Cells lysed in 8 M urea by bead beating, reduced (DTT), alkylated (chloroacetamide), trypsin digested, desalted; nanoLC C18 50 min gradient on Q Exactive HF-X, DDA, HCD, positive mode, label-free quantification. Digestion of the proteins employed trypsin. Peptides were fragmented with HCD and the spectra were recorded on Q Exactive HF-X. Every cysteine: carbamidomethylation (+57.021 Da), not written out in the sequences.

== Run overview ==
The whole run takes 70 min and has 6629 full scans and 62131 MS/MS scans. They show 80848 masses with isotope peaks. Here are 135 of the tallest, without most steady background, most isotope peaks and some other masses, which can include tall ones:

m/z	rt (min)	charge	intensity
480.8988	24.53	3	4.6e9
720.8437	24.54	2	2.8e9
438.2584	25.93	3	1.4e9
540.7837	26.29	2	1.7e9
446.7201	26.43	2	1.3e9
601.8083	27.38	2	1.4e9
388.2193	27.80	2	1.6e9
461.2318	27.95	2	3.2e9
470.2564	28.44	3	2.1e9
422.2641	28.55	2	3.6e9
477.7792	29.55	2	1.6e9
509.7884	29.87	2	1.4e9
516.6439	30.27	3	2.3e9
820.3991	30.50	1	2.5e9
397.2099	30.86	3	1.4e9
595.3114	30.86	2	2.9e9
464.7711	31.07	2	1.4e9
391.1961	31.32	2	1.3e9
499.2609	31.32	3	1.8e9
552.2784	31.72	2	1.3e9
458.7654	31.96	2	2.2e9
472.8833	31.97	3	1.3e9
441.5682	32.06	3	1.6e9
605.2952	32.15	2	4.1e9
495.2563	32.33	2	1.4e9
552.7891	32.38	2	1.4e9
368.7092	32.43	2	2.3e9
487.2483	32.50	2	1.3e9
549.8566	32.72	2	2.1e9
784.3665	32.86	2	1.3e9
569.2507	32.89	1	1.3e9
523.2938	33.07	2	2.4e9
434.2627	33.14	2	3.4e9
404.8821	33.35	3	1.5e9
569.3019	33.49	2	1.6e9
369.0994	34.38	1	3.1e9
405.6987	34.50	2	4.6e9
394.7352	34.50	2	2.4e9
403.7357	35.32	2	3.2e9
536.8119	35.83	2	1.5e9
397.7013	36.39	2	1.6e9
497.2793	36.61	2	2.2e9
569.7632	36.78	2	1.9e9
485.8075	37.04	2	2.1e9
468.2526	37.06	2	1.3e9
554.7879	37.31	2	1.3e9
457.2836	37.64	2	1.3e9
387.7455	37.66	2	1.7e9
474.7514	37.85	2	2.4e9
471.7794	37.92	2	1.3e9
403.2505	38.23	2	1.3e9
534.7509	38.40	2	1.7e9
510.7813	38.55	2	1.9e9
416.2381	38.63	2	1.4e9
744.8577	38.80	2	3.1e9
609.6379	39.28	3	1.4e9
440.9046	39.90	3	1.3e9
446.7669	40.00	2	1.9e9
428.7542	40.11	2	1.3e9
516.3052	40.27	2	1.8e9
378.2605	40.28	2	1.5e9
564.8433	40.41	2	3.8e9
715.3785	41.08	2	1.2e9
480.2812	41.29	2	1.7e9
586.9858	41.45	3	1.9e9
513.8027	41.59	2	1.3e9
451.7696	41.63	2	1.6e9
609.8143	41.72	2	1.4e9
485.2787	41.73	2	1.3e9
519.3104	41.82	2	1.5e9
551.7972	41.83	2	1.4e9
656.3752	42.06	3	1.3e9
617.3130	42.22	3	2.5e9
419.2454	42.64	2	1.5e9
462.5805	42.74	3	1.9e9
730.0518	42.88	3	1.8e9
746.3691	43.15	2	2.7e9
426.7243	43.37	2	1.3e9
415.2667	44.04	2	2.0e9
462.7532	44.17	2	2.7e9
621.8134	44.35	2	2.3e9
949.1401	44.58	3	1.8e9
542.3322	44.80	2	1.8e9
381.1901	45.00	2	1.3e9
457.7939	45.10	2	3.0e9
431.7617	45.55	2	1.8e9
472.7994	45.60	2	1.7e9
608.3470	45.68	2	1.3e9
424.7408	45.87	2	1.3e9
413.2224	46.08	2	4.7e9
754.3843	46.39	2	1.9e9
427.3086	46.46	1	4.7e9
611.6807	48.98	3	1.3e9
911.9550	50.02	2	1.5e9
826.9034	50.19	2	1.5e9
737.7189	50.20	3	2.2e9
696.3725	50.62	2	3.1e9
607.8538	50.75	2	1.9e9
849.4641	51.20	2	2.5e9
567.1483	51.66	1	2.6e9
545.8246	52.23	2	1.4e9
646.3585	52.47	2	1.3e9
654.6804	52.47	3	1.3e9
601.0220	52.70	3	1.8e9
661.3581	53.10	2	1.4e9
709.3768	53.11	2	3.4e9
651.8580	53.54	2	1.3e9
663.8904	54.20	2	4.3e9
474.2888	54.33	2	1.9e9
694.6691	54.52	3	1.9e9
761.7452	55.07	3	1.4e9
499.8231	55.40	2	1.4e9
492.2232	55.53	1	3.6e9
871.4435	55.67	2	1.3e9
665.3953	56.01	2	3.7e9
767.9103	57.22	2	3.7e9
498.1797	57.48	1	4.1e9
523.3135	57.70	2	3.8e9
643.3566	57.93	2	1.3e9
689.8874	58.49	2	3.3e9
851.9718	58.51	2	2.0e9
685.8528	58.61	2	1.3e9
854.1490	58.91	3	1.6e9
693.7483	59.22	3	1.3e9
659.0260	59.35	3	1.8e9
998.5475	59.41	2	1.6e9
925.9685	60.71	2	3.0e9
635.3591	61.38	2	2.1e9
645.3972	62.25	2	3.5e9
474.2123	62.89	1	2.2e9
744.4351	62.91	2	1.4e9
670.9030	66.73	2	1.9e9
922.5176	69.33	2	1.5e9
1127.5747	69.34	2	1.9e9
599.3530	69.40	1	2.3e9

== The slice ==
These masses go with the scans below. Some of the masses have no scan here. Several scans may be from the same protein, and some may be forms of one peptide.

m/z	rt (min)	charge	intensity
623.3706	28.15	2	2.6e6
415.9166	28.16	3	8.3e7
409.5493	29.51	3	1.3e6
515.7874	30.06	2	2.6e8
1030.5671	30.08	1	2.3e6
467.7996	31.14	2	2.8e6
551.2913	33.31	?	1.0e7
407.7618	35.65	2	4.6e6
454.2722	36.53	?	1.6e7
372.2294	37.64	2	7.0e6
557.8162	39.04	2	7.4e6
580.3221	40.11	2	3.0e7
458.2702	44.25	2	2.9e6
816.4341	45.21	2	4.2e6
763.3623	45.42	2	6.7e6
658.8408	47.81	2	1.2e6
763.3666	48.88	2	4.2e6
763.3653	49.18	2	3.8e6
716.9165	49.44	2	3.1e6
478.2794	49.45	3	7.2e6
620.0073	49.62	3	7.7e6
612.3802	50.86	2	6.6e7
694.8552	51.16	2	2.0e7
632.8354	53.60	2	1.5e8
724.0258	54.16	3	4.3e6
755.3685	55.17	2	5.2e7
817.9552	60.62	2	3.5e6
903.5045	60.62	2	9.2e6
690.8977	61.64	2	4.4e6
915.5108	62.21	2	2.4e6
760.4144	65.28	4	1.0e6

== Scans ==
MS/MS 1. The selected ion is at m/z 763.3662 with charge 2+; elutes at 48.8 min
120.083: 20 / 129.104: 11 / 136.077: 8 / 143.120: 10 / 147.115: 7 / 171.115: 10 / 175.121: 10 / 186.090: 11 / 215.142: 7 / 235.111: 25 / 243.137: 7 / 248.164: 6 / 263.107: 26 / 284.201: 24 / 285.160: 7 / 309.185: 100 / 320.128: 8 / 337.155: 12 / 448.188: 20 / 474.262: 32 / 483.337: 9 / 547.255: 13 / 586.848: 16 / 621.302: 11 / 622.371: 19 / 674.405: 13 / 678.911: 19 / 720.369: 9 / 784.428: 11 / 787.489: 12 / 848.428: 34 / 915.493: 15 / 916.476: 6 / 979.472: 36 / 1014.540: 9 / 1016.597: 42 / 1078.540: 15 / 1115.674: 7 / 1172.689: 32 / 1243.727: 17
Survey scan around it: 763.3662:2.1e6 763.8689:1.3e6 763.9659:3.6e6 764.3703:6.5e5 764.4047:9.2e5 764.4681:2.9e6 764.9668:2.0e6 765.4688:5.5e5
Labelled peaks: 147.115 is y1 +K, 248.164 is y2 +T, 474.262 is y4 +PE, 621.302 is y5 +M[+15.9949], 720.369 is y6 +V, 848.428 is y8 +GA, 979.472 is y9 +M, 1078.540 is y10 +V, 263.107 is b2 +DF, 320.128 is b3 +G, 448.188 is b4 +Q, 547.255 is b5 +V, 129.104 is y1-H2O, 784.428 is y8-CH4SO, 1014.540 is y10-CH4SO, 235.111 is a2, 285.160 is int(GQV), 120.083 is imm. F
Best hit: DFGQVMGAVM[+15.9949]PETK
Match confidence: 99%
Alternative assignments: nothing close

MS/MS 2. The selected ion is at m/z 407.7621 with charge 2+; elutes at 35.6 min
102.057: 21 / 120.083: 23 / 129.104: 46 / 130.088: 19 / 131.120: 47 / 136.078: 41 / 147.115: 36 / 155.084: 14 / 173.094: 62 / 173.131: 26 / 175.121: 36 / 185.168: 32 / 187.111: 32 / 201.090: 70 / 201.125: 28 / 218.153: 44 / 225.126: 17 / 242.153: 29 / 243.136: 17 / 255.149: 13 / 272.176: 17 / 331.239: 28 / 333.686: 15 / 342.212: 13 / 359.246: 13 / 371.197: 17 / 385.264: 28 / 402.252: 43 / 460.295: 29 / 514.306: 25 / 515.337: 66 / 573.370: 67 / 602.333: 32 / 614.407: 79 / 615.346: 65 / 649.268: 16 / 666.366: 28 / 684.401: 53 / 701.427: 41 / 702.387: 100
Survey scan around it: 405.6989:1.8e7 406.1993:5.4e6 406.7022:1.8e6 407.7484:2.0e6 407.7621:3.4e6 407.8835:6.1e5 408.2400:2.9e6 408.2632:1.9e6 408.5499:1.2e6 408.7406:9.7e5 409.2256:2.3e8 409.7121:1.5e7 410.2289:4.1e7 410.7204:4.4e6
Labelled peaks: 147.115 is y1 +K, 218.153 is y2 +A, 331.239 is y3 +I, 573.370 is y5 +EI, 701.427 is y6 +Q, 242.153 is b2 +LQ, 371.197 is b3 +E, 129.104 is y1-H2O, 130.088 is y1-NH3, 201.125 is y2-NH3, 684.401 is y6-NH3, 342.212 is y6-H2O(2+), 225.126 is b2-NH3, 102.057 is imm. E
Best hit: LQEIIAK
Match confidence: 50%
Alternative assignments: IQEIIAK, probability 50%

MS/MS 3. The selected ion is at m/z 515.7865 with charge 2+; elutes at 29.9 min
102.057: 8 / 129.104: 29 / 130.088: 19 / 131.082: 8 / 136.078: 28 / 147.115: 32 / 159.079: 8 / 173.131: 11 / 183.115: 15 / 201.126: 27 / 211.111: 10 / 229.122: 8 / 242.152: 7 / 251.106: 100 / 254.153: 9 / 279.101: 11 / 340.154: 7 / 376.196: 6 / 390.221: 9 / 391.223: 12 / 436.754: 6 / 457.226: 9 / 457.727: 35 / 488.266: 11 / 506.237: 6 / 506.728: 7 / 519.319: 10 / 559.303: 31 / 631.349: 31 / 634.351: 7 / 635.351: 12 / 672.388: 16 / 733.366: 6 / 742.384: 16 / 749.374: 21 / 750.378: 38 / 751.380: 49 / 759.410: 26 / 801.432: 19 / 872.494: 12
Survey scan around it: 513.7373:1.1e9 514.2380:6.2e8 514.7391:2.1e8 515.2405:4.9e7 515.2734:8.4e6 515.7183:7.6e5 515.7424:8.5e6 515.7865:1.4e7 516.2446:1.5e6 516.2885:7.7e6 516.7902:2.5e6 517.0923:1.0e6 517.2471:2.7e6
Labelled peaks: 147.115 is y1 +K, 631.349 is y5, 759.410 is y6 +Q, 872.494 is y7 +L, 436.754 is y7(2+), 159.079 is b2 +AS, 129.104 is y1-H2O, 130.088 is y1-NH3, 742.384 is y6-NH3, 254.153 is b3-H2O, 131.082 is a2, 102.057 is imm. E
Best hit: ASLQNEQIK
Match confidence: 99%
Alternative assignments: nothing close

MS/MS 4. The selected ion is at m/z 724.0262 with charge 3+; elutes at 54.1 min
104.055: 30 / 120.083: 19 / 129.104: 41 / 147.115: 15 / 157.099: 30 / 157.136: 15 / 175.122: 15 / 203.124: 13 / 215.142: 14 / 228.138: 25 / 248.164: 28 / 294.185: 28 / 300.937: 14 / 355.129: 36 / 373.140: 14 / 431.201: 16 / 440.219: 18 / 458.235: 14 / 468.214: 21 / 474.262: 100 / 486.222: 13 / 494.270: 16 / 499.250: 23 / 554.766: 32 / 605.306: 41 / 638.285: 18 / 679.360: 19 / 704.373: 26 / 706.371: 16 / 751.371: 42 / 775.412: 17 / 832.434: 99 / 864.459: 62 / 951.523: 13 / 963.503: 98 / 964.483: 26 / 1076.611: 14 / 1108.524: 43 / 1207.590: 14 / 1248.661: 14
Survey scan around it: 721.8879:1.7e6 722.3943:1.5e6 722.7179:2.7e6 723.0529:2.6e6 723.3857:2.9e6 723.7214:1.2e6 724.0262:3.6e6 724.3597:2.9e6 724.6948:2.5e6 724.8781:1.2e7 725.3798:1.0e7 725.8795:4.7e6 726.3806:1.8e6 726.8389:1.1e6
Against scan 1, the neutral mass is about 644.34 Da heavier. Recurring here: scan 1's y1, y2 and y4.
Labelled peaks: 147.115 is y1 +K, 248.164 is y2 +T, 474.262 is y4 +PE, 605.306 is y5 +M, 704.373 is y6 +V, 775.412 is y7 +A, 832.434 is y8 +G, 157.099 is b2 +VG, 228.138 is b3 +A, 1108.524 is b11, 554.766 is b11(2+), 1207.590 is b12 +V, 129.104 is a2, 104.055 is imm. M, 120.083 is imm. F
Best hit: VGASSMKDFGQVMGAVMPETK
Match confidence: 99%
Alternative assignments: nothing close
Likely co-fragmented peptide: EAGDIVILDDNFK, 2+, precursor 724.88. Ions: 294.185 is y2, 373.140 is b4, 486.222 is b5, 638.285 is y5, 751.371 is y6, 864.459 is y7, 1076.611 is y9, 1248.661 is y11

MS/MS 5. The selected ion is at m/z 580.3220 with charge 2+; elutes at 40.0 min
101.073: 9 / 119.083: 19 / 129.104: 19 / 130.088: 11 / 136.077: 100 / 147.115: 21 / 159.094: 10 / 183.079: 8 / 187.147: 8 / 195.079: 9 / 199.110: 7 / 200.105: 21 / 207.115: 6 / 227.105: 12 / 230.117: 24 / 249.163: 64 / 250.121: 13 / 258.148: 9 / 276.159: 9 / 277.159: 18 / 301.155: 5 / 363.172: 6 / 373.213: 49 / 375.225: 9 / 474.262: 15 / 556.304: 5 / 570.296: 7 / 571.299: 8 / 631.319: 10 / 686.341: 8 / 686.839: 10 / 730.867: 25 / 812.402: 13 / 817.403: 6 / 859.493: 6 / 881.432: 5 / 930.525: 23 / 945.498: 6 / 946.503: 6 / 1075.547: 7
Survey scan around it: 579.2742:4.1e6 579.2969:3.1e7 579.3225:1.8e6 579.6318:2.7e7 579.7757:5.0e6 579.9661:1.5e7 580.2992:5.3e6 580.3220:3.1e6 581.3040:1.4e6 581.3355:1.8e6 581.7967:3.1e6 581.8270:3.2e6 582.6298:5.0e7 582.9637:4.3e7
Labelled peaks: 147.115 is y1 +K, 276.159 is y2 +E, 375.225 is y3 +V, 859.493 is y7, 930.525 is y8 +A, 230.117 is b2 +TQ, 301.155 is b3 +A, 129.104 is y1-H2O, 130.088 is y1-NH3, 258.148 is y2-H2O, 101.073 is imm. Q
Best hit: TQAEIEIVEK
Match confidence: 99%
Alternative assignments: nothing close

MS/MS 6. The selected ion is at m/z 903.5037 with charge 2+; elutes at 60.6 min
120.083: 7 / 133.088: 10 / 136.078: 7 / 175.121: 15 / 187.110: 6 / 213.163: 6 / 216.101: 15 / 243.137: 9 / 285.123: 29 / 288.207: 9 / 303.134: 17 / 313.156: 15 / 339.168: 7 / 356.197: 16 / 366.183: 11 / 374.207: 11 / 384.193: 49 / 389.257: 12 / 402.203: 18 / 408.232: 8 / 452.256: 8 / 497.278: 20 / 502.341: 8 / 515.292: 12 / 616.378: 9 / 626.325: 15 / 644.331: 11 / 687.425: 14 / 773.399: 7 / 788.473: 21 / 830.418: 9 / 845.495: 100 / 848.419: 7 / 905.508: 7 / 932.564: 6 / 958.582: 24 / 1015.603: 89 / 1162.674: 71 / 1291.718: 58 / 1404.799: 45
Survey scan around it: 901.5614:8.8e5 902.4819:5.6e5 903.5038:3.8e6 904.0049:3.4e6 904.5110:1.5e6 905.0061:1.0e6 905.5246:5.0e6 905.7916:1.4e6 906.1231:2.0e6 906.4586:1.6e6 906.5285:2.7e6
Labelled peaks: 175.121 is y1 +R, 288.207 is y2 +L, 389.257 is y3 +T, 502.341 is y4 +L, 687.425 is y6 +AN, 788.473 is y7 +T, 845.495 is y8 +G, 958.582 is y9 +I, 1015.603 is y10 +G, 1162.674 is y11 +F, 1291.718 is y12 +E, 1404.799 is y13 +L, 216.101 is b3 +SGA, 303.134 is b4 +S, 402.203 is b5 +V, 515.292 is b6 +L, 644.331 is b7 +E, 848.419 is b9 +FG, 285.123 is b4-H2O, 384.193 is b5-H2O, 497.278 is b6-H2O, 626.325 is b7-H2O, 773.399 is b8-H2O, 830.418 is b9-H2O, 374.207 is a5, 187.110 is int(SV), 213.163 is int(VL), 243.137 is int(LE), 120.083 is imm. F
Best hit: SGASVLEFGIGTANLTLR
Match confidence: 99%
Alternative assignments: nothing close

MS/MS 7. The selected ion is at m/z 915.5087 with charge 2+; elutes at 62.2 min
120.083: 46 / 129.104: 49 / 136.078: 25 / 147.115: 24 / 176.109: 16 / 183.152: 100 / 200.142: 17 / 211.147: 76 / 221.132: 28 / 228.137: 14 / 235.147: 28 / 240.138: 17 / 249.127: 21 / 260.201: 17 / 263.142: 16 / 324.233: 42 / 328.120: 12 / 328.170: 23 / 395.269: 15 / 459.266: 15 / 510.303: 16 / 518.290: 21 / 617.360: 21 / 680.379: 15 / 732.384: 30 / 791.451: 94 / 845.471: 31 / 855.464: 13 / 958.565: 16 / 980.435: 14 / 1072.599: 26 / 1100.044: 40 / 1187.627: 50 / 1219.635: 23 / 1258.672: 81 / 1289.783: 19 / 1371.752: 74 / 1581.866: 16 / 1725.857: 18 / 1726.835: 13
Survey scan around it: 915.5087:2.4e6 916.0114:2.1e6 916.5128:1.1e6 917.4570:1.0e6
Labelled peaks: 147.115 is y1 +K, 260.201 is y2 +I, 518.290 is y4 +EE, 617.360 is y5 +V, 732.384 is y6 +D, 845.471 is y7 +I, 958.565 is y8 +L, 1072.599 is y9 +N, 1187.627 is y10 +D, 1258.672 is y11 +A, 1371.752 is y12 +L, 791.451 is y14(2+) +PI, 249.127 is b2 +FT, 459.266 is b4 +PI, 129.104 is y1-H2O, 328.170 is b3-H2O, 221.132 is a2, 183.152 is int(PI-CO), 200.142 is int(NL-CO), 211.147 is int(PI), 228.137 is int(NL), 324.233 is int(PIL), 395.269 is int(PILA), 510.303 is int(PILAD), 120.083 is imm. F
Best hit: FTPILADNLIDVEEIK
Match confidence: 99%
Alternative assignments: nothing close

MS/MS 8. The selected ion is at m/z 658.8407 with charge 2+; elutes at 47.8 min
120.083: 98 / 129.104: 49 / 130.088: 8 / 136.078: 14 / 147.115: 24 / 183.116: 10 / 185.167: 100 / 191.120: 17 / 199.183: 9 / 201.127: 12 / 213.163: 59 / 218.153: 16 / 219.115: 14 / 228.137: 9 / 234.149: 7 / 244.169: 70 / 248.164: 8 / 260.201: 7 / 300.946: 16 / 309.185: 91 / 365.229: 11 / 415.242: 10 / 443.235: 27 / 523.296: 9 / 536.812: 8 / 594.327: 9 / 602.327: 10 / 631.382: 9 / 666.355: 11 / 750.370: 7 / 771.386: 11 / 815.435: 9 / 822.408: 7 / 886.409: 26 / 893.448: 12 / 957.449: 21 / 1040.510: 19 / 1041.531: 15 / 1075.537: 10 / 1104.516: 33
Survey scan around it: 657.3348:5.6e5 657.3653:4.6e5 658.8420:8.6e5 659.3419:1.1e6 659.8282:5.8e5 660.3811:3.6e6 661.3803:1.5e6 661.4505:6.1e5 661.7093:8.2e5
Labelled peaks: 147.115 is y1 +K, 248.164 is y2 +T, 523.296 is y4 +FQ, 771.386 is y6 +TM[+15.9949], 886.409 is y7 +D, 957.449 is y8 +A, 1104.516 is y9 +F, 213.163 is b2 +LV, 129.104 is y1-H2O, 130.088 is y1-NH3, 822.408 is y7-CH4SO, 893.448 is y8-CH4SO, 185.167 is a2, 191.120 is int(FA-CO), 219.115 is int(FA), 120.083 is imm. F
Best hit: LVFADTM[+15.9949]FQTK
Match confidence: 99%
Alternative assignments: nothing close

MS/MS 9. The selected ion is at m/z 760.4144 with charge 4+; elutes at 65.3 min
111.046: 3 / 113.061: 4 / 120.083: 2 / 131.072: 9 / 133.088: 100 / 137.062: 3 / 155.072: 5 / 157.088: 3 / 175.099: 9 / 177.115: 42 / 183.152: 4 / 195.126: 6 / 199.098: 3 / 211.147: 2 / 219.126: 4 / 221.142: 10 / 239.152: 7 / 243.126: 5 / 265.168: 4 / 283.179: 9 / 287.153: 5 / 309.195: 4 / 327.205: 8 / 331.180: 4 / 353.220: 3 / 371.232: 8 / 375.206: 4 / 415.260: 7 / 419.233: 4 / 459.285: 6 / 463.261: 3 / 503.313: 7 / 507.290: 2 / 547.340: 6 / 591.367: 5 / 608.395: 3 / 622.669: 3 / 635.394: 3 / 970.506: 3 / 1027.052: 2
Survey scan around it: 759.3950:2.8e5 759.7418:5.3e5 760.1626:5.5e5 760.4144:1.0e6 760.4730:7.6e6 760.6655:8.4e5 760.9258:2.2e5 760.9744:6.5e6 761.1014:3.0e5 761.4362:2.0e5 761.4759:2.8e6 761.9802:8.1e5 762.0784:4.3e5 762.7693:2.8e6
Labelled peaks: none
Best hit: not identified

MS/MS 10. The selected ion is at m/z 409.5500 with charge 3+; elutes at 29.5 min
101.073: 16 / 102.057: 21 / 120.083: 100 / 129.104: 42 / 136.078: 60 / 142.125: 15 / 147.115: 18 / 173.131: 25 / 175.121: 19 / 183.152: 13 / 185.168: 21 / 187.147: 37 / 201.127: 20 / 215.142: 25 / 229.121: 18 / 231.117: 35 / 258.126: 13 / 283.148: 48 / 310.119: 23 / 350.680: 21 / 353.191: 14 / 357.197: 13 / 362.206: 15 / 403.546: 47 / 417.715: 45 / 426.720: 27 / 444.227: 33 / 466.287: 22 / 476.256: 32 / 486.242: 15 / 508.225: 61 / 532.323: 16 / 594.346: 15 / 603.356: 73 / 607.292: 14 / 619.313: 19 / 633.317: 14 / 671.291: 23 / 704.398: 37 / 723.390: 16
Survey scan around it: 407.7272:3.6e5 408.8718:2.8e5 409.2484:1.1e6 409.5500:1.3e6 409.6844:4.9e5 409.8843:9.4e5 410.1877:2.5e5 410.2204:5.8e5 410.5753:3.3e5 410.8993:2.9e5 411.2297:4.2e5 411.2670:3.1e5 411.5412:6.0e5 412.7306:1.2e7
Labelled peaks: 147.115 is y1 +K, 466.287 is y3 +YR, 594.346 is y4 +Q, 723.390 is y5 +E, 426.720 is y6(2+) +E, 476.256 is y7(2+) +V, 129.104 is y1-H2O, 353.191 is y5-H2O(2+), 417.715 is y6-H2O(2+), 258.126 is b2-H2O, 357.197 is b3-H2O, 486.242 is b4-H2O, 101.073 is a1, 403.546 is prec-H2O(3+), 102.057 is imm. E, 120.083 is imm. F, 136.078 is imm. Y
Best hit: QFVEEQYRK
Match confidence: 99%
Alternative assignments: nothing close

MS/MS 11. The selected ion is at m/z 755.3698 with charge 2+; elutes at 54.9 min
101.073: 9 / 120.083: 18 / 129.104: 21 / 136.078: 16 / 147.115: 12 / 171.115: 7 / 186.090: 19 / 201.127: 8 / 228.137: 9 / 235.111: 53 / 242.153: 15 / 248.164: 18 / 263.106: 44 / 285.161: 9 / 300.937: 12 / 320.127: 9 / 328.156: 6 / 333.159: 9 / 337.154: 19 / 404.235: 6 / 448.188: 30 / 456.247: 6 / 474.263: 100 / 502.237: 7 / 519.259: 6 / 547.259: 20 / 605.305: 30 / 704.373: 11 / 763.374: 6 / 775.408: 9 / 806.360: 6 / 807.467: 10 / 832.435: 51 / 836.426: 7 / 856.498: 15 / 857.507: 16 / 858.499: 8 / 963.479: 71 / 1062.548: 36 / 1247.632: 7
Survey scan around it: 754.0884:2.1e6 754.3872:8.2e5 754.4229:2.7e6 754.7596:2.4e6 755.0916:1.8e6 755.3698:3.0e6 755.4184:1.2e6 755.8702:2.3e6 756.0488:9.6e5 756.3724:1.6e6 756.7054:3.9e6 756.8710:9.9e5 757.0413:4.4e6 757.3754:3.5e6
Compared with scan 1, this peptide measures about 15.99 Da lighter. The peaks in common include that scan's b2, b3, b4, b5, y1, y2 and y4. Moved by the same mass: scan 1's y5 to 605.305, y6 to 704.373, y8 to 832.435, y9 to 963.479, y10 to 1062.548.
Labelled peaks: 147.115 is y1 +K, 248.164 is y2 +T, 474.263 is y4 +PE, 605.305 is y5 +M, 704.373 is y6 +V, 775.408 is y7 +A, 832.435 is y8 +G, 963.479 is y9 +M, 1062.548 is y10 +V, 1247.632 is y12 +GQ, 263.106 is b2 +DF, 320.127 is b3 +G, 448.188 is b4 +Q, 547.259 is b5 +V, 806.360 is b8 +MGA, 129.104 is y1-H2O, 456.247 is y4-H2O, 235.111 is a2, 171.115 is int(AV), 186.090 is int(GQ), 228.137 is int(QV), 285.161 is int(GQV), 328.156 is int(PET), 333.159 is int(FGQ), 101.073 is imm. Q, 120.083 is imm. F
Best hit: DFGQVMGAVMPETK
Match confidence: 99%
Alternative assignments: nothing close

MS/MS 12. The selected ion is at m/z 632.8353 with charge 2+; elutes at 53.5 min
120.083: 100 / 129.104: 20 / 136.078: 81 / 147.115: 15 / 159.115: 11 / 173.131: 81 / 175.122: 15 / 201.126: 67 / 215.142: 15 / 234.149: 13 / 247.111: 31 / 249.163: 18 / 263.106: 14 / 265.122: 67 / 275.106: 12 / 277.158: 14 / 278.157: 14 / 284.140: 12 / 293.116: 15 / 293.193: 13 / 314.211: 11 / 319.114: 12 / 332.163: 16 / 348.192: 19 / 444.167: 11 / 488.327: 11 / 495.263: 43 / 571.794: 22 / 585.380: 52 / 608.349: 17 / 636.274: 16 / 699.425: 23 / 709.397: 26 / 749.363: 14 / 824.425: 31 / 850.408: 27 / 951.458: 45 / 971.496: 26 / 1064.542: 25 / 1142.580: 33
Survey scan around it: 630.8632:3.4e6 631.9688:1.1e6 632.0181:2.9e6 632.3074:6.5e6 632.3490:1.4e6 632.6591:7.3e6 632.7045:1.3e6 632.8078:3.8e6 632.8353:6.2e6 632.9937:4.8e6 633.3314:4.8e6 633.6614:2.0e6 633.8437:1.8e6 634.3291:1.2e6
Labelled peaks: 147.115 is y1 +K, 278.157 is y2 +M, 636.274 is y5 +NED, 749.363 is y6 +L, 850.408 is y7 +T, 951.458 is y8 +T, 1064.542 is y9 +L, 201.126 is b2 +SL, 314.211 is b3 +L, 129.104 is y1-H2O, 173.131 is a2
Best hit: SLLTTLNEDMK
Match confidence: 99%
Alternative assignments: nothing close

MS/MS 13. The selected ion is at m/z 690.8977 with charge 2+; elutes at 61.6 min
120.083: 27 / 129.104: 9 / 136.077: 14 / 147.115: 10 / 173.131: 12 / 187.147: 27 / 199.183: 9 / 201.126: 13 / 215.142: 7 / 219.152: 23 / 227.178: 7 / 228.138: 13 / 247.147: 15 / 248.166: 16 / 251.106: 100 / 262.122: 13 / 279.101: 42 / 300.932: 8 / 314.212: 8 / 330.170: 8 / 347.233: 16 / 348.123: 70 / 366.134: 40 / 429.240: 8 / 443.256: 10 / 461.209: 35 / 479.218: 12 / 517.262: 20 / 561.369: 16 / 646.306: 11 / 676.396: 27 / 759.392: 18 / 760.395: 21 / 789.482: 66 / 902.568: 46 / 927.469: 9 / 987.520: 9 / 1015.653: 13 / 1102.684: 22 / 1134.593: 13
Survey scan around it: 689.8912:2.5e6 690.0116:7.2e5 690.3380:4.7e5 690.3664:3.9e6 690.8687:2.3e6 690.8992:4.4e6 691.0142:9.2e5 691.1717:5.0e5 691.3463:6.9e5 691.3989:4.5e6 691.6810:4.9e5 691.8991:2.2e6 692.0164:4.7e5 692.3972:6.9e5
Labelled peaks: 147.115 is y1 +K, 248.166 is y2 +T, 347.233 is y3 +V, 561.369 is y5 +TI, 676.396 is y6 +D, 789.482 is y7 +L, 902.568 is y8 +I, 1015.653 is y9 +L, 1102.684 is y10 +S, 279.101 is b2 +DY, 366.134 is b3 +S, 479.218 is b4 +L, 129.104 is y1-H2O, 348.123 is b3-H2O, 461.209 is b4-H2O, 251.106 is a2, 173.131 is int(SL-CO), 187.147 is int(TI-CO), 199.183 is int(LI-CO), 201.126 is int(SL), 215.142 is int(TI), 227.178 is int(LI), 314.212 is int(SLI), 330.170 is int(LDT), 429.240 is int(DTIV), 443.256 is int(ILDT), 136.077 is imm. Y
Best hit: DYSLILDTIVTK
Match confidence: 99%
Alternative assignments: nothing close

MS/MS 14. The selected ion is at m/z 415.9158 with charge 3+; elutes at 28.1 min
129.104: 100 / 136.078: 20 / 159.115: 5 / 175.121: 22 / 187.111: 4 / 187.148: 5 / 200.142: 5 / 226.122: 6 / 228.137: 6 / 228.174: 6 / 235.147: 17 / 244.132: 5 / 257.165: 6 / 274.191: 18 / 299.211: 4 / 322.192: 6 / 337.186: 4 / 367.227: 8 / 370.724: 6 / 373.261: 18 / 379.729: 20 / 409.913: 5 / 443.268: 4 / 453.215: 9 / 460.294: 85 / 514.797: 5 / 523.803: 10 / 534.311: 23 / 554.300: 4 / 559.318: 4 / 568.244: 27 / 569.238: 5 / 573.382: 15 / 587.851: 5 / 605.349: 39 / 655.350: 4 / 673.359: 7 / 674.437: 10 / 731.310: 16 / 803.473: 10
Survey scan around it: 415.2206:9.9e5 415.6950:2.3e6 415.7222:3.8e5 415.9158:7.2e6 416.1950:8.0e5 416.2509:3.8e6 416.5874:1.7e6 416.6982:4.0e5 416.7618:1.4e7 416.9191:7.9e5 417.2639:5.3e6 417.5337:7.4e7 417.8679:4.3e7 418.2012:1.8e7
Labelled peaks: 175.121 is y1 +R, 274.191 is y2 +V, 373.261 is y3 +V, 460.294 is y4 +S, 573.382 is y5 +L, 803.473 is y7 +ET, 523.803 is y9(2+) +DK, 587.851 is y10(2+) +K, 200.142 is b2 +AK, 443.268 is b4 +DK, 673.359 is b6 +ET, 337.186 is b6(2+), 257.165 is y2-NH3, 514.797 is y9-H2O(2+), 554.300 is b5-H2O, 655.350 is b6-H2O, 409.913 is prec-H2O(3+)
Best hit: AKDKETLSVVR
Match confidence: 99%
Alternative assignments: nothing close

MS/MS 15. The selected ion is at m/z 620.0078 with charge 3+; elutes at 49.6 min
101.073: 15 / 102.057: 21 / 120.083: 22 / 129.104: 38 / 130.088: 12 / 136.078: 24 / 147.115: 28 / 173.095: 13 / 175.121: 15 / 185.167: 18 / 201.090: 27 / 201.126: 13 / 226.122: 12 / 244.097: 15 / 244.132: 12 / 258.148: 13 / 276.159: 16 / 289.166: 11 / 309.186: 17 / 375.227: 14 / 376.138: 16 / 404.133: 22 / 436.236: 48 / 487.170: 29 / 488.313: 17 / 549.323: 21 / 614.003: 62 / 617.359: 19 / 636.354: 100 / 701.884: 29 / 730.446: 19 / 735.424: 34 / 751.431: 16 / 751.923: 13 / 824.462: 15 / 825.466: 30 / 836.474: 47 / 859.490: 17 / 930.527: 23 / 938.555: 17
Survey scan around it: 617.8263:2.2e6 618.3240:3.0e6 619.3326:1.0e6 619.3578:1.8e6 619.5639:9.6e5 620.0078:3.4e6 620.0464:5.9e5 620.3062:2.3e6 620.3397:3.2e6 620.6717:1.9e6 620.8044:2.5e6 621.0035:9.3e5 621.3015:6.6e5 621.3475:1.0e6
Against scan 5, this peptide measures about 698.37 Da heavier. Shared peaks include that scan's y1, y2, y3, y7 and y8.
Labelled peaks: 147.115 is y1 +K, 276.159 is y2 +E, 375.227 is y3 +V, 488.313 is y4 +I, 617.359 is y5 +E, 309.186 is y5(2+), 730.446 is y6 +I, 859.490 is y7 +E, 930.527 is y8 +A, 701.884 is y12(2+), 244.097 is b2 +QD, 129.104 is y1-H2O, 130.088 is y1-NH3, 258.148 is y2-H2O, 101.073 is a1, 614.003 is prec-H2O(3+), 102.057 is imm. E
Best hit: QDLVDKTQAEIEIVEK
Match confidence: 99%
Alternative assignments: nothing close

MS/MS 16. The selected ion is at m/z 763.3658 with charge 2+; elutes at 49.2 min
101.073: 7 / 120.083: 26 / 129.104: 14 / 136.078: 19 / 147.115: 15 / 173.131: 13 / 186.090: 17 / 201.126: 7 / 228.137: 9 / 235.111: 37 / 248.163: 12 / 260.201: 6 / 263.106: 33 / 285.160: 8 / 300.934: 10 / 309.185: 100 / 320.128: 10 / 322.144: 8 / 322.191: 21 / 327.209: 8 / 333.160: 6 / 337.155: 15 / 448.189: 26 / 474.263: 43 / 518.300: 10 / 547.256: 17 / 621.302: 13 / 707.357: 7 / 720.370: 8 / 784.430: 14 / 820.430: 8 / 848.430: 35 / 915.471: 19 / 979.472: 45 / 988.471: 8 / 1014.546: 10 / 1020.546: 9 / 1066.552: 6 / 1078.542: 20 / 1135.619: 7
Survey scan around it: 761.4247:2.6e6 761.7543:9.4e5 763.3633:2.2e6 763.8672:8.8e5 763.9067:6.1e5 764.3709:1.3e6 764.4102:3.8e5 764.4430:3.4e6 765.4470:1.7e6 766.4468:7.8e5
Same precursor as scan 1 and at about the same time. The peaks in common include that scan's y1, y2, y4, y5, y6, y8, y9 and y10.
Labelled peaks: 147.115 is y1 +K, 248.163 is y2 +T, 474.263 is y4 +PE, 621.302 is y5 +M[+15.9949], 720.370 is y6 +V, 848.430 is y8 +GA, 979.472 is y9 +M, 1078.542 is y10 +V, 263.106 is b2 +DF, 320.128 is b3 +G, 448.189 is b4 +Q, 547.256 is b5 +V, 129.104 is y1-H2O, 784.430 is y8-CH4SO, 915.471 is y9-CH4SO, 1014.546 is y10-CH4SO, 988.471 is b10-CH4SO, 235.111 is a2, 186.090 is int(GQ), 228.137 is int(QV), 285.160 is int(GQV), 333.160 is int(FGQ), 101.073 is imm. Q, 120.083 is imm. F
Best hit: DFGQVMGAVM[+15.9949]PETK
Match confidence: 99%
Alternative assignments: nothing close

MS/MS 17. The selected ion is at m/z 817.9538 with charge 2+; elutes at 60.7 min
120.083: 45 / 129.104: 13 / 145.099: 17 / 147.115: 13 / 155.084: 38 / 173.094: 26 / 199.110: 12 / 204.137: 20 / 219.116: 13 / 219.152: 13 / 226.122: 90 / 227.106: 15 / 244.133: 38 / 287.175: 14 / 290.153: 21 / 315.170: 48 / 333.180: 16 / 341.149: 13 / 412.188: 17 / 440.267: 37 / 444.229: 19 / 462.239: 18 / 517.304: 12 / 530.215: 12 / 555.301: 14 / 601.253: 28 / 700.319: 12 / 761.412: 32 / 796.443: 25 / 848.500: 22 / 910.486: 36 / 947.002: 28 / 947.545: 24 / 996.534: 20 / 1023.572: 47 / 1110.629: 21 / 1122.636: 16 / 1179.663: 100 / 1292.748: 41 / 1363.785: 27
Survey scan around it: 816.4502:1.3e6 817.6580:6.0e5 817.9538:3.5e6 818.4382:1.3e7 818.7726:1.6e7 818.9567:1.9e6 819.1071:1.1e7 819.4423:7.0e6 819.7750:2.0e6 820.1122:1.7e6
Labelled peaks: 147.115 is y1 +K, 204.137 is y2 +G, 333.180 is y3 +E, 517.304 is y5 +AI, 848.500 is y8 +FAL, 1110.629 is y10 +YV, 761.412 is y14(2+), 129.104 is y1-H2O, 315.170 is y3-H2O, 341.149 is int(PEN), 412.188 is int(PENA), 120.083 is imm. F
Best hit: IPENAYVFALAIEGK
Match confidence: 99%
Alternative assignments: nothing close
Likely co-fragmented peptide: ATAAFVGDDELAIGVLNGAIDHGVK, 3+, precursor 818.44. Ions: 173.094 is b2, 244.133 is b3, 440.267 is y4, 462.239 is b5, 796.443 is y8, 910.486 is y9, 1023.572 is y10, 1122.636 is y11, 1179.663 is y12, 1292.748 is y13, 1363.785 is y14

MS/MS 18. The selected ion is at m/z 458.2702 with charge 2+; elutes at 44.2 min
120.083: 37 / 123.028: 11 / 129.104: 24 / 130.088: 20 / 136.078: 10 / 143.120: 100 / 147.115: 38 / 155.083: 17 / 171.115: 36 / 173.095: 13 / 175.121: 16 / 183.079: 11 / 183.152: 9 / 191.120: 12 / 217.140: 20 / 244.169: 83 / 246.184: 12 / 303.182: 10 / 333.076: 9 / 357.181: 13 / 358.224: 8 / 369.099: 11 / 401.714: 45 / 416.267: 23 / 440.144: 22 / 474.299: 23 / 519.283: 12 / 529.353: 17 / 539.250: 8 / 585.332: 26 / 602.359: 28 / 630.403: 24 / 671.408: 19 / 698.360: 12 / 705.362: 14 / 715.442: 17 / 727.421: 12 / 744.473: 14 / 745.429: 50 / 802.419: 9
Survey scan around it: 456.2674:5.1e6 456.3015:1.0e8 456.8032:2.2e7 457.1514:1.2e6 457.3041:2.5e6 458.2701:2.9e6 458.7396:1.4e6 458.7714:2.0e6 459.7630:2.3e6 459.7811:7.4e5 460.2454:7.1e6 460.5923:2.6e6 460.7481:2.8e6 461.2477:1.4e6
Labelled peaks: 175.121 is y1 +R, 303.182 is y2 +Q, 416.267 is y3 +I, 529.353 is y4 +L, 630.403 is y5 +T, 745.429 is y6 +D, 171.115 is b2 +GL, 727.421 is y6-H2O, 143.120 is a2
Best hit: GLDTLIQR
Match confidence: 90%
Alternative assignments: EALQDLVK, probability 5%

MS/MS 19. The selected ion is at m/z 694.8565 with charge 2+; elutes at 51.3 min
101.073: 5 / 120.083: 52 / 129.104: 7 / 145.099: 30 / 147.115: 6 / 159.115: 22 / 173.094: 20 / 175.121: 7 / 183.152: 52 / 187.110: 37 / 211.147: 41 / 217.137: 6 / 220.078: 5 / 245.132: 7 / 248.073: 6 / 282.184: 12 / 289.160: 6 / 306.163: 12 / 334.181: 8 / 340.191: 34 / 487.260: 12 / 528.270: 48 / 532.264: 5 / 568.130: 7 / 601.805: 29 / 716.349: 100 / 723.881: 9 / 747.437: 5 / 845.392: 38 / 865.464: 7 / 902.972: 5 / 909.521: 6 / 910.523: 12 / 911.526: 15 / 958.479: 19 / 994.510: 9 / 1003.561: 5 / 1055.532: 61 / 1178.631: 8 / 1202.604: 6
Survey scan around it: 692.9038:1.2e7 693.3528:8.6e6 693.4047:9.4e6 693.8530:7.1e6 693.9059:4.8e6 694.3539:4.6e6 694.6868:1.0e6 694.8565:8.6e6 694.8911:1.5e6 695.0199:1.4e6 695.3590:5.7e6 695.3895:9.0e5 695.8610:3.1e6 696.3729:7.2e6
Labelled peaks: 175.121 is y1 +R, 306.163 is y2 +M, 532.264 is y4 +PE, 716.349 is y6 +PS, 845.392 is y7 +E, 958.479 is y8 +I, 1055.532 is y9 +P, 528.270 is y9(2+), 1202.604 is y10 +F, 601.805 is y10(2+), 187.110 is b2 +SV, 334.181 is b3 +F, 159.115 is a2, 183.152 is int(PI-CO), 211.147 is int(PI), 217.137 is int(FP-CO), 245.132 is int(FP), 340.191 is int(PIE), 487.260 is int(FPIE), 120.083 is imm. F
Best hit: SVFPIEPSPEMR
Match confidence: 99%
Alternative assignments: nothing close

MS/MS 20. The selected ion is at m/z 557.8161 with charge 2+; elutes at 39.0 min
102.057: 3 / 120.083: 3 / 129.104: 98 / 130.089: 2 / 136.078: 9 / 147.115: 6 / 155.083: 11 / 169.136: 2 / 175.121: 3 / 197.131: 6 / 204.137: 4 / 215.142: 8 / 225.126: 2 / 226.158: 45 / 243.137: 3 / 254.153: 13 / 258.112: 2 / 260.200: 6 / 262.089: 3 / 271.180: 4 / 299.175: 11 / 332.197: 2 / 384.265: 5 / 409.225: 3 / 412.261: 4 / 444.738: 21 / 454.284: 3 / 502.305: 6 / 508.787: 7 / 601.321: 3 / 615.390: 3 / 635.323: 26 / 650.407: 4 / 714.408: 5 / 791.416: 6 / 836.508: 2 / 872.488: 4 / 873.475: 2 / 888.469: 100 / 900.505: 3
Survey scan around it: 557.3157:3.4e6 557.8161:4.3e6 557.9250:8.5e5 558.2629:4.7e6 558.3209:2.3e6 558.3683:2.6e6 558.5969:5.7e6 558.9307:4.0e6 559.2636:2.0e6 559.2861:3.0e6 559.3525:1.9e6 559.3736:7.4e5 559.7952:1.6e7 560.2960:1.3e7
Labelled peaks: 147.115 is y1 +K, 204.137 is y2 +G, 332.197 is y3 +Q, 502.305 is y5 +GI, 615.390 is y6 +L, 872.488 is y8 +EQ, 243.137 is b2 +EI, 129.104 is y1-H2O, 130.089 is y1-NH3, 225.126 is b2-H2O, 102.057 is a1, 215.142 is a2
Best hit: EIEQLGIQGK
Match confidence: 90%
Alternative assignments: nothing close

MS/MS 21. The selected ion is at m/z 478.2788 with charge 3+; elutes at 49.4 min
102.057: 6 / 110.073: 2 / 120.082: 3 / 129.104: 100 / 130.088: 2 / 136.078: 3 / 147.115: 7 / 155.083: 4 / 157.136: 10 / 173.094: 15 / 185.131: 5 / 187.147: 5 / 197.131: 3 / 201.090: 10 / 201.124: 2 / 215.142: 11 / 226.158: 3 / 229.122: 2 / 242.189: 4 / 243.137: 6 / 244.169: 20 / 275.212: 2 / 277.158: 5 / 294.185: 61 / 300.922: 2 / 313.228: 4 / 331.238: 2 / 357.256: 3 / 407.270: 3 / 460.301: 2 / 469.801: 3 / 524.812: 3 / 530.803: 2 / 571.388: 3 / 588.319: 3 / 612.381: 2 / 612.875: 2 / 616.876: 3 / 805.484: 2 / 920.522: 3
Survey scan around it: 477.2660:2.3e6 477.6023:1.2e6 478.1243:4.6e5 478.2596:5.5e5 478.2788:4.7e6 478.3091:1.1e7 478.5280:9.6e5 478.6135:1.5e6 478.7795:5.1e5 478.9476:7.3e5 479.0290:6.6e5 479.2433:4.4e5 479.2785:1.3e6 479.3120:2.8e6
Labelled peaks: 147.115 is y1 +K, 244.169 is y2 +P, 357.256 is y3 +L, 571.388 is y5 +TL, 805.484 is y7 +YA, 920.522 is y8 +D, 524.812 is y9(2+) +K, 616.876 is y11(2+) +AL, 201.090 is b2 +AE, 129.104 is y1-H2O, 130.088 is y1-NH3, 226.158 is y2-H2O, 173.094 is a2, 313.228 is int(ALK), 102.057 is imm. E, 136.078 is imm. Y
Best hit: AEALKDYATLLPK
Match confidence: 99%
Alternative assignments: nothing close

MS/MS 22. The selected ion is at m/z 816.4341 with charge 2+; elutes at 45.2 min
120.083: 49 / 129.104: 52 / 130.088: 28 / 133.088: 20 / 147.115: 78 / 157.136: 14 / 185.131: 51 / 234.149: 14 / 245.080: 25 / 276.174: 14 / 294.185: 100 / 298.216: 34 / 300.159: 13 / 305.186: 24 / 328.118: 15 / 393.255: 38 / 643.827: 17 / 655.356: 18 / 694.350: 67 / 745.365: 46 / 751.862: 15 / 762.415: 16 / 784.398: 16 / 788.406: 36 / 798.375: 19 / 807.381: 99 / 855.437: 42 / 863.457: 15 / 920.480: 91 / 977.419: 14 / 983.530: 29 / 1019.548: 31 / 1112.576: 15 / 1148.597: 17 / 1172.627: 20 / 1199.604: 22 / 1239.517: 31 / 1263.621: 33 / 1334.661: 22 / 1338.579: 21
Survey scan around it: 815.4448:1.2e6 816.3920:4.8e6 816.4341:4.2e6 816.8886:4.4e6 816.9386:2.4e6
Labelled peaks: 147.115 is y1 +K, 234.149 is y2 +S, 305.186 is y3 +A, 762.415 is y7, 863.457 is y8 +T, 920.480 is y9 +G, 1019.548 is y10 +V, 1148.597 is y11 +E, 1263.621 is y12 +D, 1334.661 is y13 +A, 185.131 is b2 +LA, 298.216 is b3 +L, 129.104 is y1-H2O, 130.088 is y1-NH3, 157.136 is a2, 300.159 is int(LAD)
Best hit: LALADEVGTSQEIASK
Match confidence: 90%
Alternative assignments: nothing close
Likely co-fragmented peptide: EDTSSEKAEFDVFK, 2+, precursor 816.39. Ions: 245.080 is b2, 294.185 is y2, 393.255 is y3, 655.356 is y5, 784.398 is y6, 855.437 is y7, 977.419 is b9, 983.530 is y8, 1112.576 is y9, 1199.604 is y10, 1239.517 is b11, 1338.579 is b12

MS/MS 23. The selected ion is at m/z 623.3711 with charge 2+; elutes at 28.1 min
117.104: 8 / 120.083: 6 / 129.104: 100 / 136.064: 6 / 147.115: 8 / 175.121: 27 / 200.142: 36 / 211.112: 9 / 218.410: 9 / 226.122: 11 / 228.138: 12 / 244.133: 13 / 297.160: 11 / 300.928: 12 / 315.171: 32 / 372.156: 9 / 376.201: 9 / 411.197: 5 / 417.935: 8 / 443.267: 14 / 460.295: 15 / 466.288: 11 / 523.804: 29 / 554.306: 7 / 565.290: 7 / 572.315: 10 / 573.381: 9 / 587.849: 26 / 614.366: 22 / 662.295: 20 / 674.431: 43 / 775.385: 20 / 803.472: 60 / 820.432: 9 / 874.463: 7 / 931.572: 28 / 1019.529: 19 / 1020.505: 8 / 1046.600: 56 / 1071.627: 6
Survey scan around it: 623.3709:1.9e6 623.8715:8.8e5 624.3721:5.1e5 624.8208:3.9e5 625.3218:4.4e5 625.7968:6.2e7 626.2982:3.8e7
Same neutral mass as scan 14, at another charge and at about the same time. Recurring here: that scan's b2, b4, y1, y4, y5, y7, y9(2+) and y10(2+).
Labelled peaks: 175.121 is y1 +R, 460.295 is y4 +SVV, 573.381 is y5 +L, 674.431 is y6 +T, 803.472 is y7 +E, 931.572 is y8 +K, 466.288 is y8(2+), 1046.600 is y9 +D, 523.804 is y9(2+), 587.849 is y10(2+) +K, 200.142 is b2 +AK, 315.171 is b3 +D, 443.267 is b4 +K, 572.315 is b5 +E, 1071.627 is b10, 297.160 is b3-H2O, 554.306 is b5-H2O, 614.366 is prec-H2O(2+), 244.133 is int(KD)
Best hit: AKDKETLSVVR
Match confidence: 99%
Alternative assignments: nothing close

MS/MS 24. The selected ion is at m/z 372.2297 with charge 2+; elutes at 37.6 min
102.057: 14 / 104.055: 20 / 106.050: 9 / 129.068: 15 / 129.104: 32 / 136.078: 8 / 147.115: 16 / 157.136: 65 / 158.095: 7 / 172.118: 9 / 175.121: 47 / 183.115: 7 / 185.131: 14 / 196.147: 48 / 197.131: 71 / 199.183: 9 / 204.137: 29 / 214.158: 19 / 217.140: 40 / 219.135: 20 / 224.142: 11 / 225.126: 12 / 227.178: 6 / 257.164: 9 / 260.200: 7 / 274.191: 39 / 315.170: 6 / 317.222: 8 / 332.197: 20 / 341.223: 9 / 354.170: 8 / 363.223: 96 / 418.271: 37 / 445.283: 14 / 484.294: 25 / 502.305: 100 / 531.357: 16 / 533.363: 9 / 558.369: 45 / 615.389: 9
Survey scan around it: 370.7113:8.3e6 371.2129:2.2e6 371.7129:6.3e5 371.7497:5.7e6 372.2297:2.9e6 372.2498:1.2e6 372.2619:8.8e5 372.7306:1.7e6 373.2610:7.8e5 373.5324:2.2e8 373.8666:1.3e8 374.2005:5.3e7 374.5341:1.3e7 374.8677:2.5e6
Labelled peaks: 147.115 is y1 +K, 204.137 is y2 +G, 332.197 is y3 +Q, 445.283 is y4 +I, 558.369 is y5 +L, 129.104 is y1-H2O, 315.170 is y3-NH3, 158.095 is a2, 363.223 is prec-H2O(2+)
Best hit: NALIQGK
Match confidence: 70%
Alternative assignments: QLGIQGK, probability 20%

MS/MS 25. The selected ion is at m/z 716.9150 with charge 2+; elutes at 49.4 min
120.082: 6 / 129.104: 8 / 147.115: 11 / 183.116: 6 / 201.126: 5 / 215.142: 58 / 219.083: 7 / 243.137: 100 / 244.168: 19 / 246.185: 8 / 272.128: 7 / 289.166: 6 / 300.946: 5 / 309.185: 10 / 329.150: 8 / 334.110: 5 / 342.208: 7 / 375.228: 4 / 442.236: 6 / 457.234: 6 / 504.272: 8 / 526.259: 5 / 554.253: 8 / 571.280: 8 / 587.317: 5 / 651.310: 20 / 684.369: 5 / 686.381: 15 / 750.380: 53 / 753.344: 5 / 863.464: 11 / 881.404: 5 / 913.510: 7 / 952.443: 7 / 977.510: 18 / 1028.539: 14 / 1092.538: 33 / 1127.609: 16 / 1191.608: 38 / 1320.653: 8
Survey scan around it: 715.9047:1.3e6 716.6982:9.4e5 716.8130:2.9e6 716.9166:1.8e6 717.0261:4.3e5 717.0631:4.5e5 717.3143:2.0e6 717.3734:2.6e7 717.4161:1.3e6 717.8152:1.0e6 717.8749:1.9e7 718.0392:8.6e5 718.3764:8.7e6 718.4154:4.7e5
Labelled peaks: 147.115 is y1 +K, 244.168 is y2 +P, 272.128 is b3 +AEA, 129.104 is y1-H2O
Best hit: AEALKDYATLLPK
Match confidence: 90%
Alternative assignments: nothing close

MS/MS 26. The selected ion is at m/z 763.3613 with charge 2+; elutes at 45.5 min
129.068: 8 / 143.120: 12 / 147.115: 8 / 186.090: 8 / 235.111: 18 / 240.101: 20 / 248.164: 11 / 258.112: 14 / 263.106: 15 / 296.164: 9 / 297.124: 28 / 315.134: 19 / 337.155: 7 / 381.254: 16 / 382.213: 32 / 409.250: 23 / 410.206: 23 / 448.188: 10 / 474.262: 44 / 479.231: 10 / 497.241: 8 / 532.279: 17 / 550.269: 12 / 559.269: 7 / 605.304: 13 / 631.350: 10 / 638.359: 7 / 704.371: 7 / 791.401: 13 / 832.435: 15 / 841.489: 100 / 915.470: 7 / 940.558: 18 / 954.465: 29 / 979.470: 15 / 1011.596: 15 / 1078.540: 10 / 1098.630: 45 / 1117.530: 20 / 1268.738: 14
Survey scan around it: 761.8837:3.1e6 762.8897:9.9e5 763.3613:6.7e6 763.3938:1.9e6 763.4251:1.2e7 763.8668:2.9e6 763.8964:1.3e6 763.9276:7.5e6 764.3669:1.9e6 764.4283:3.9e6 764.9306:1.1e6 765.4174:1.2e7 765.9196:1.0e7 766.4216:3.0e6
The same precursor as scan 16, but 4 min earlier. A modification may sit on another residue here, which would move the fragments between the two sites. Recurring here: scan 16's b2, b4, y1, y2, y4, y9 and y10.
Labelled peaks: 147.115 is y1 +K, 248.164 is y2 +T, 474.262 is y4 +PE, 605.304 is y5 +M, 704.371 is y6 +V, 832.435 is y8 +GA, 979.470 is y9 +M[+15.9949], 1078.540 is y10 +V, 263.106 is b2 +DF, 448.188 is b4 +GQ, 915.470 is y9-CH4SO, 235.111 is a2
Best hit: DFGQVM[+15.9949]GAVMPETK
Match confidence: 90%
Alternative assignments: nothing close
Likely co-fragmented peptide: EQGISAVPIVAQEGK, 2+, precursor 763.43. Ions: 258.112 is b2, 315.134 is b3, 532.279 is y5, 631.350 is y6, 841.489 is y8, 940.558 is y9, 1011.596 is y10, 1098.630 is y11, 1268.738 is y13

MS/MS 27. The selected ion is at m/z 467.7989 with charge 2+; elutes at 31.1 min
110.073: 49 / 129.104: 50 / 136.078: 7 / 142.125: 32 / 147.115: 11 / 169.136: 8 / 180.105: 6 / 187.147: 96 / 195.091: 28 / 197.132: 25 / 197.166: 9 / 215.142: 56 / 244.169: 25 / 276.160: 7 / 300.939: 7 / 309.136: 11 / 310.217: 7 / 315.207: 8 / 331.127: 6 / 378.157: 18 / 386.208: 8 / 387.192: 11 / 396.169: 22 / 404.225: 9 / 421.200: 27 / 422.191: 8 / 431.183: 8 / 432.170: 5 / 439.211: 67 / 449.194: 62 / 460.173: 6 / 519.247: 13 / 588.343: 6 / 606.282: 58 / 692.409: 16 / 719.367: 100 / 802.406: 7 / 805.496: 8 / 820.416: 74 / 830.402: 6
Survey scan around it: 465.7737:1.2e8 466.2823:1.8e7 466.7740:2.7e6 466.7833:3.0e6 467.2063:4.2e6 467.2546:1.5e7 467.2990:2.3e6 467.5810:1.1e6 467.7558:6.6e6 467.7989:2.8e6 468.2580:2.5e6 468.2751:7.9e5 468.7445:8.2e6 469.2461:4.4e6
Labelled peaks: 147.115 is y1 +K, 244.169 is y2 +P, 315.207 is y3 +A, 692.409 is y6 +TYI, 805.496 is y7 +I, 129.104 is y1-H2O, 136.078 is imm. Y
Best hit: KITYIAPK picked at isotope +1
Match confidence: 85%
Alternative assignments: something else, probability 15%

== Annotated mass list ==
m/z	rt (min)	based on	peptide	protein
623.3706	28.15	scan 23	AKDKETLSVVR	GatB/YqeY domain-containing protein (A0AAW9JQW5)
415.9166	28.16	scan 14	AKDKETLSVVR	GatB/YqeY domain-containing protein (A0AAW9JQW5)
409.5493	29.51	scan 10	QFVEEQYRK	eutA
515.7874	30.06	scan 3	ASLQNEQIK	GatB/YqeY domain-containing protein (A0AAW9JQW5)
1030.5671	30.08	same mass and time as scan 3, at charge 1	ASLQNEQIK	GatB/YqeY domain-containing protein (A0AAW9JQW5)
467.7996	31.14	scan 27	KITYIAPK picked at isotope +1	eutA
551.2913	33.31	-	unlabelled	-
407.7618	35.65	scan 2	LQEIIAK (I or L uncertain)	eutA
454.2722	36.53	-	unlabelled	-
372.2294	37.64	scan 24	NALIQGK (uncertain)	-
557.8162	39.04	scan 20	EIEQLGIQGK	rlmH
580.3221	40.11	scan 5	TQAEIEIVEK	GatB/YqeY domain-containing protein (A0AAW9JQW5)
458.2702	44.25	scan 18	GLDTLIQR	eutA
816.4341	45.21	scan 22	LALADEVGTSQEIASK	eutA
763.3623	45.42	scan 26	DFGQVM[+15.9949]GAVMPETK	GatB/YqeY domain-containing protein (A0AAW9JQW5)
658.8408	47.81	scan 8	LVFADTM[+15.9949]FQTK	Uncharacterized methyltransferase RAK27_14270 (A0AAW9KCI7)
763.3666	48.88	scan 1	DFGQVMGAVM[+15.9949]PETK	GatB/YqeY domain-containing protein (A0AAW9JQW5)
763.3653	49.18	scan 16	DFGQVMGAVM[+15.9949]PETK	GatB/YqeY domain-containing protein (A0AAW9JQW5)
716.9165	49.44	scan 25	AEALKDYATLLPK	Uncharacterized methyltransferase RAK27_14270 (A0AAW9KCI7)
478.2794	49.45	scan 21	AEALKDYATLLPK	Uncharacterized methyltransferase RAK27_14270 (A0AAW9KCI7)
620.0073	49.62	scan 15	QDLVDKTQAEIEIVEK	GatB/YqeY domain-containing protein (A0AAW9JQW5)
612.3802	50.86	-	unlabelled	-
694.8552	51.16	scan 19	SVFPIEPSPEMR	Uncharacterized methyltransferase RAK27_14270 (A0AAW9KCI7)
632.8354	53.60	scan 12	SLLTTLNEDMK	GatB/YqeY domain-containing protein (A0AAW9JQW5)
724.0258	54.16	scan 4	VGASSMKDFGQVMGAVMPETK	GatB/YqeY domain-containing protein (A0AAW9JQW5)
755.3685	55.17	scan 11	DFGQVMGAVMPETK	GatB/YqeY domain-containing protein (A0AAW9JQW5)
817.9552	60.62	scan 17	IPENAYVFALAIEGK	rlmH
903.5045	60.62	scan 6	SGASVLEFGIGTANLTLR	Uncharacterized methyltransferase RAK27_14270 (A0AAW9KCI7)
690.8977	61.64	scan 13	DYSLILDTIVTK	Uncharacterized methyltransferase RAK27_14270 (A0AAW9KCI7)
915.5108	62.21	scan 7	FTPILADNLIDVEEIK	eutA
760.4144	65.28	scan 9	unlabelled	-

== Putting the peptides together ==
- Scans 1, 3, 4, 5, 11, 12, 14, 15, 16, 23 and 26: 7 peptides of GatB/YqeY domain-containing protein (RAK27_04880, A0AAW9JQW5). These scans cover residues 2-12, 17-27, 31-39, 73-88 and 110-130 of its 147 residues.
- Scans 2, 7, 10, 18, 22 and 27: 6 peptides of Ethanolamine ammonia-lyase reactivating factor EutA (eutA, A0AAW9JQH7). These scans cover residues 53-77, 188-202, 346-361 and 403-410 of its 476 residues.
- Scans 6, 8, 13, 19, 21 and 25: 5 peptides of Uncharacterized methyltransferase RAK27_14270 (RAK27_14270, A0AAW9KCI7). These scans cover residues 33-62, 69-80, 126-138 and 142-152 of its 213 residues.
- Scans 17 and 20: 2 peptides of Ribosomal RNA large subunit methyltransferase H (rlmH, A0AAW9K526). These scans cover residues 67-81 and 91-100 of its 159 residues.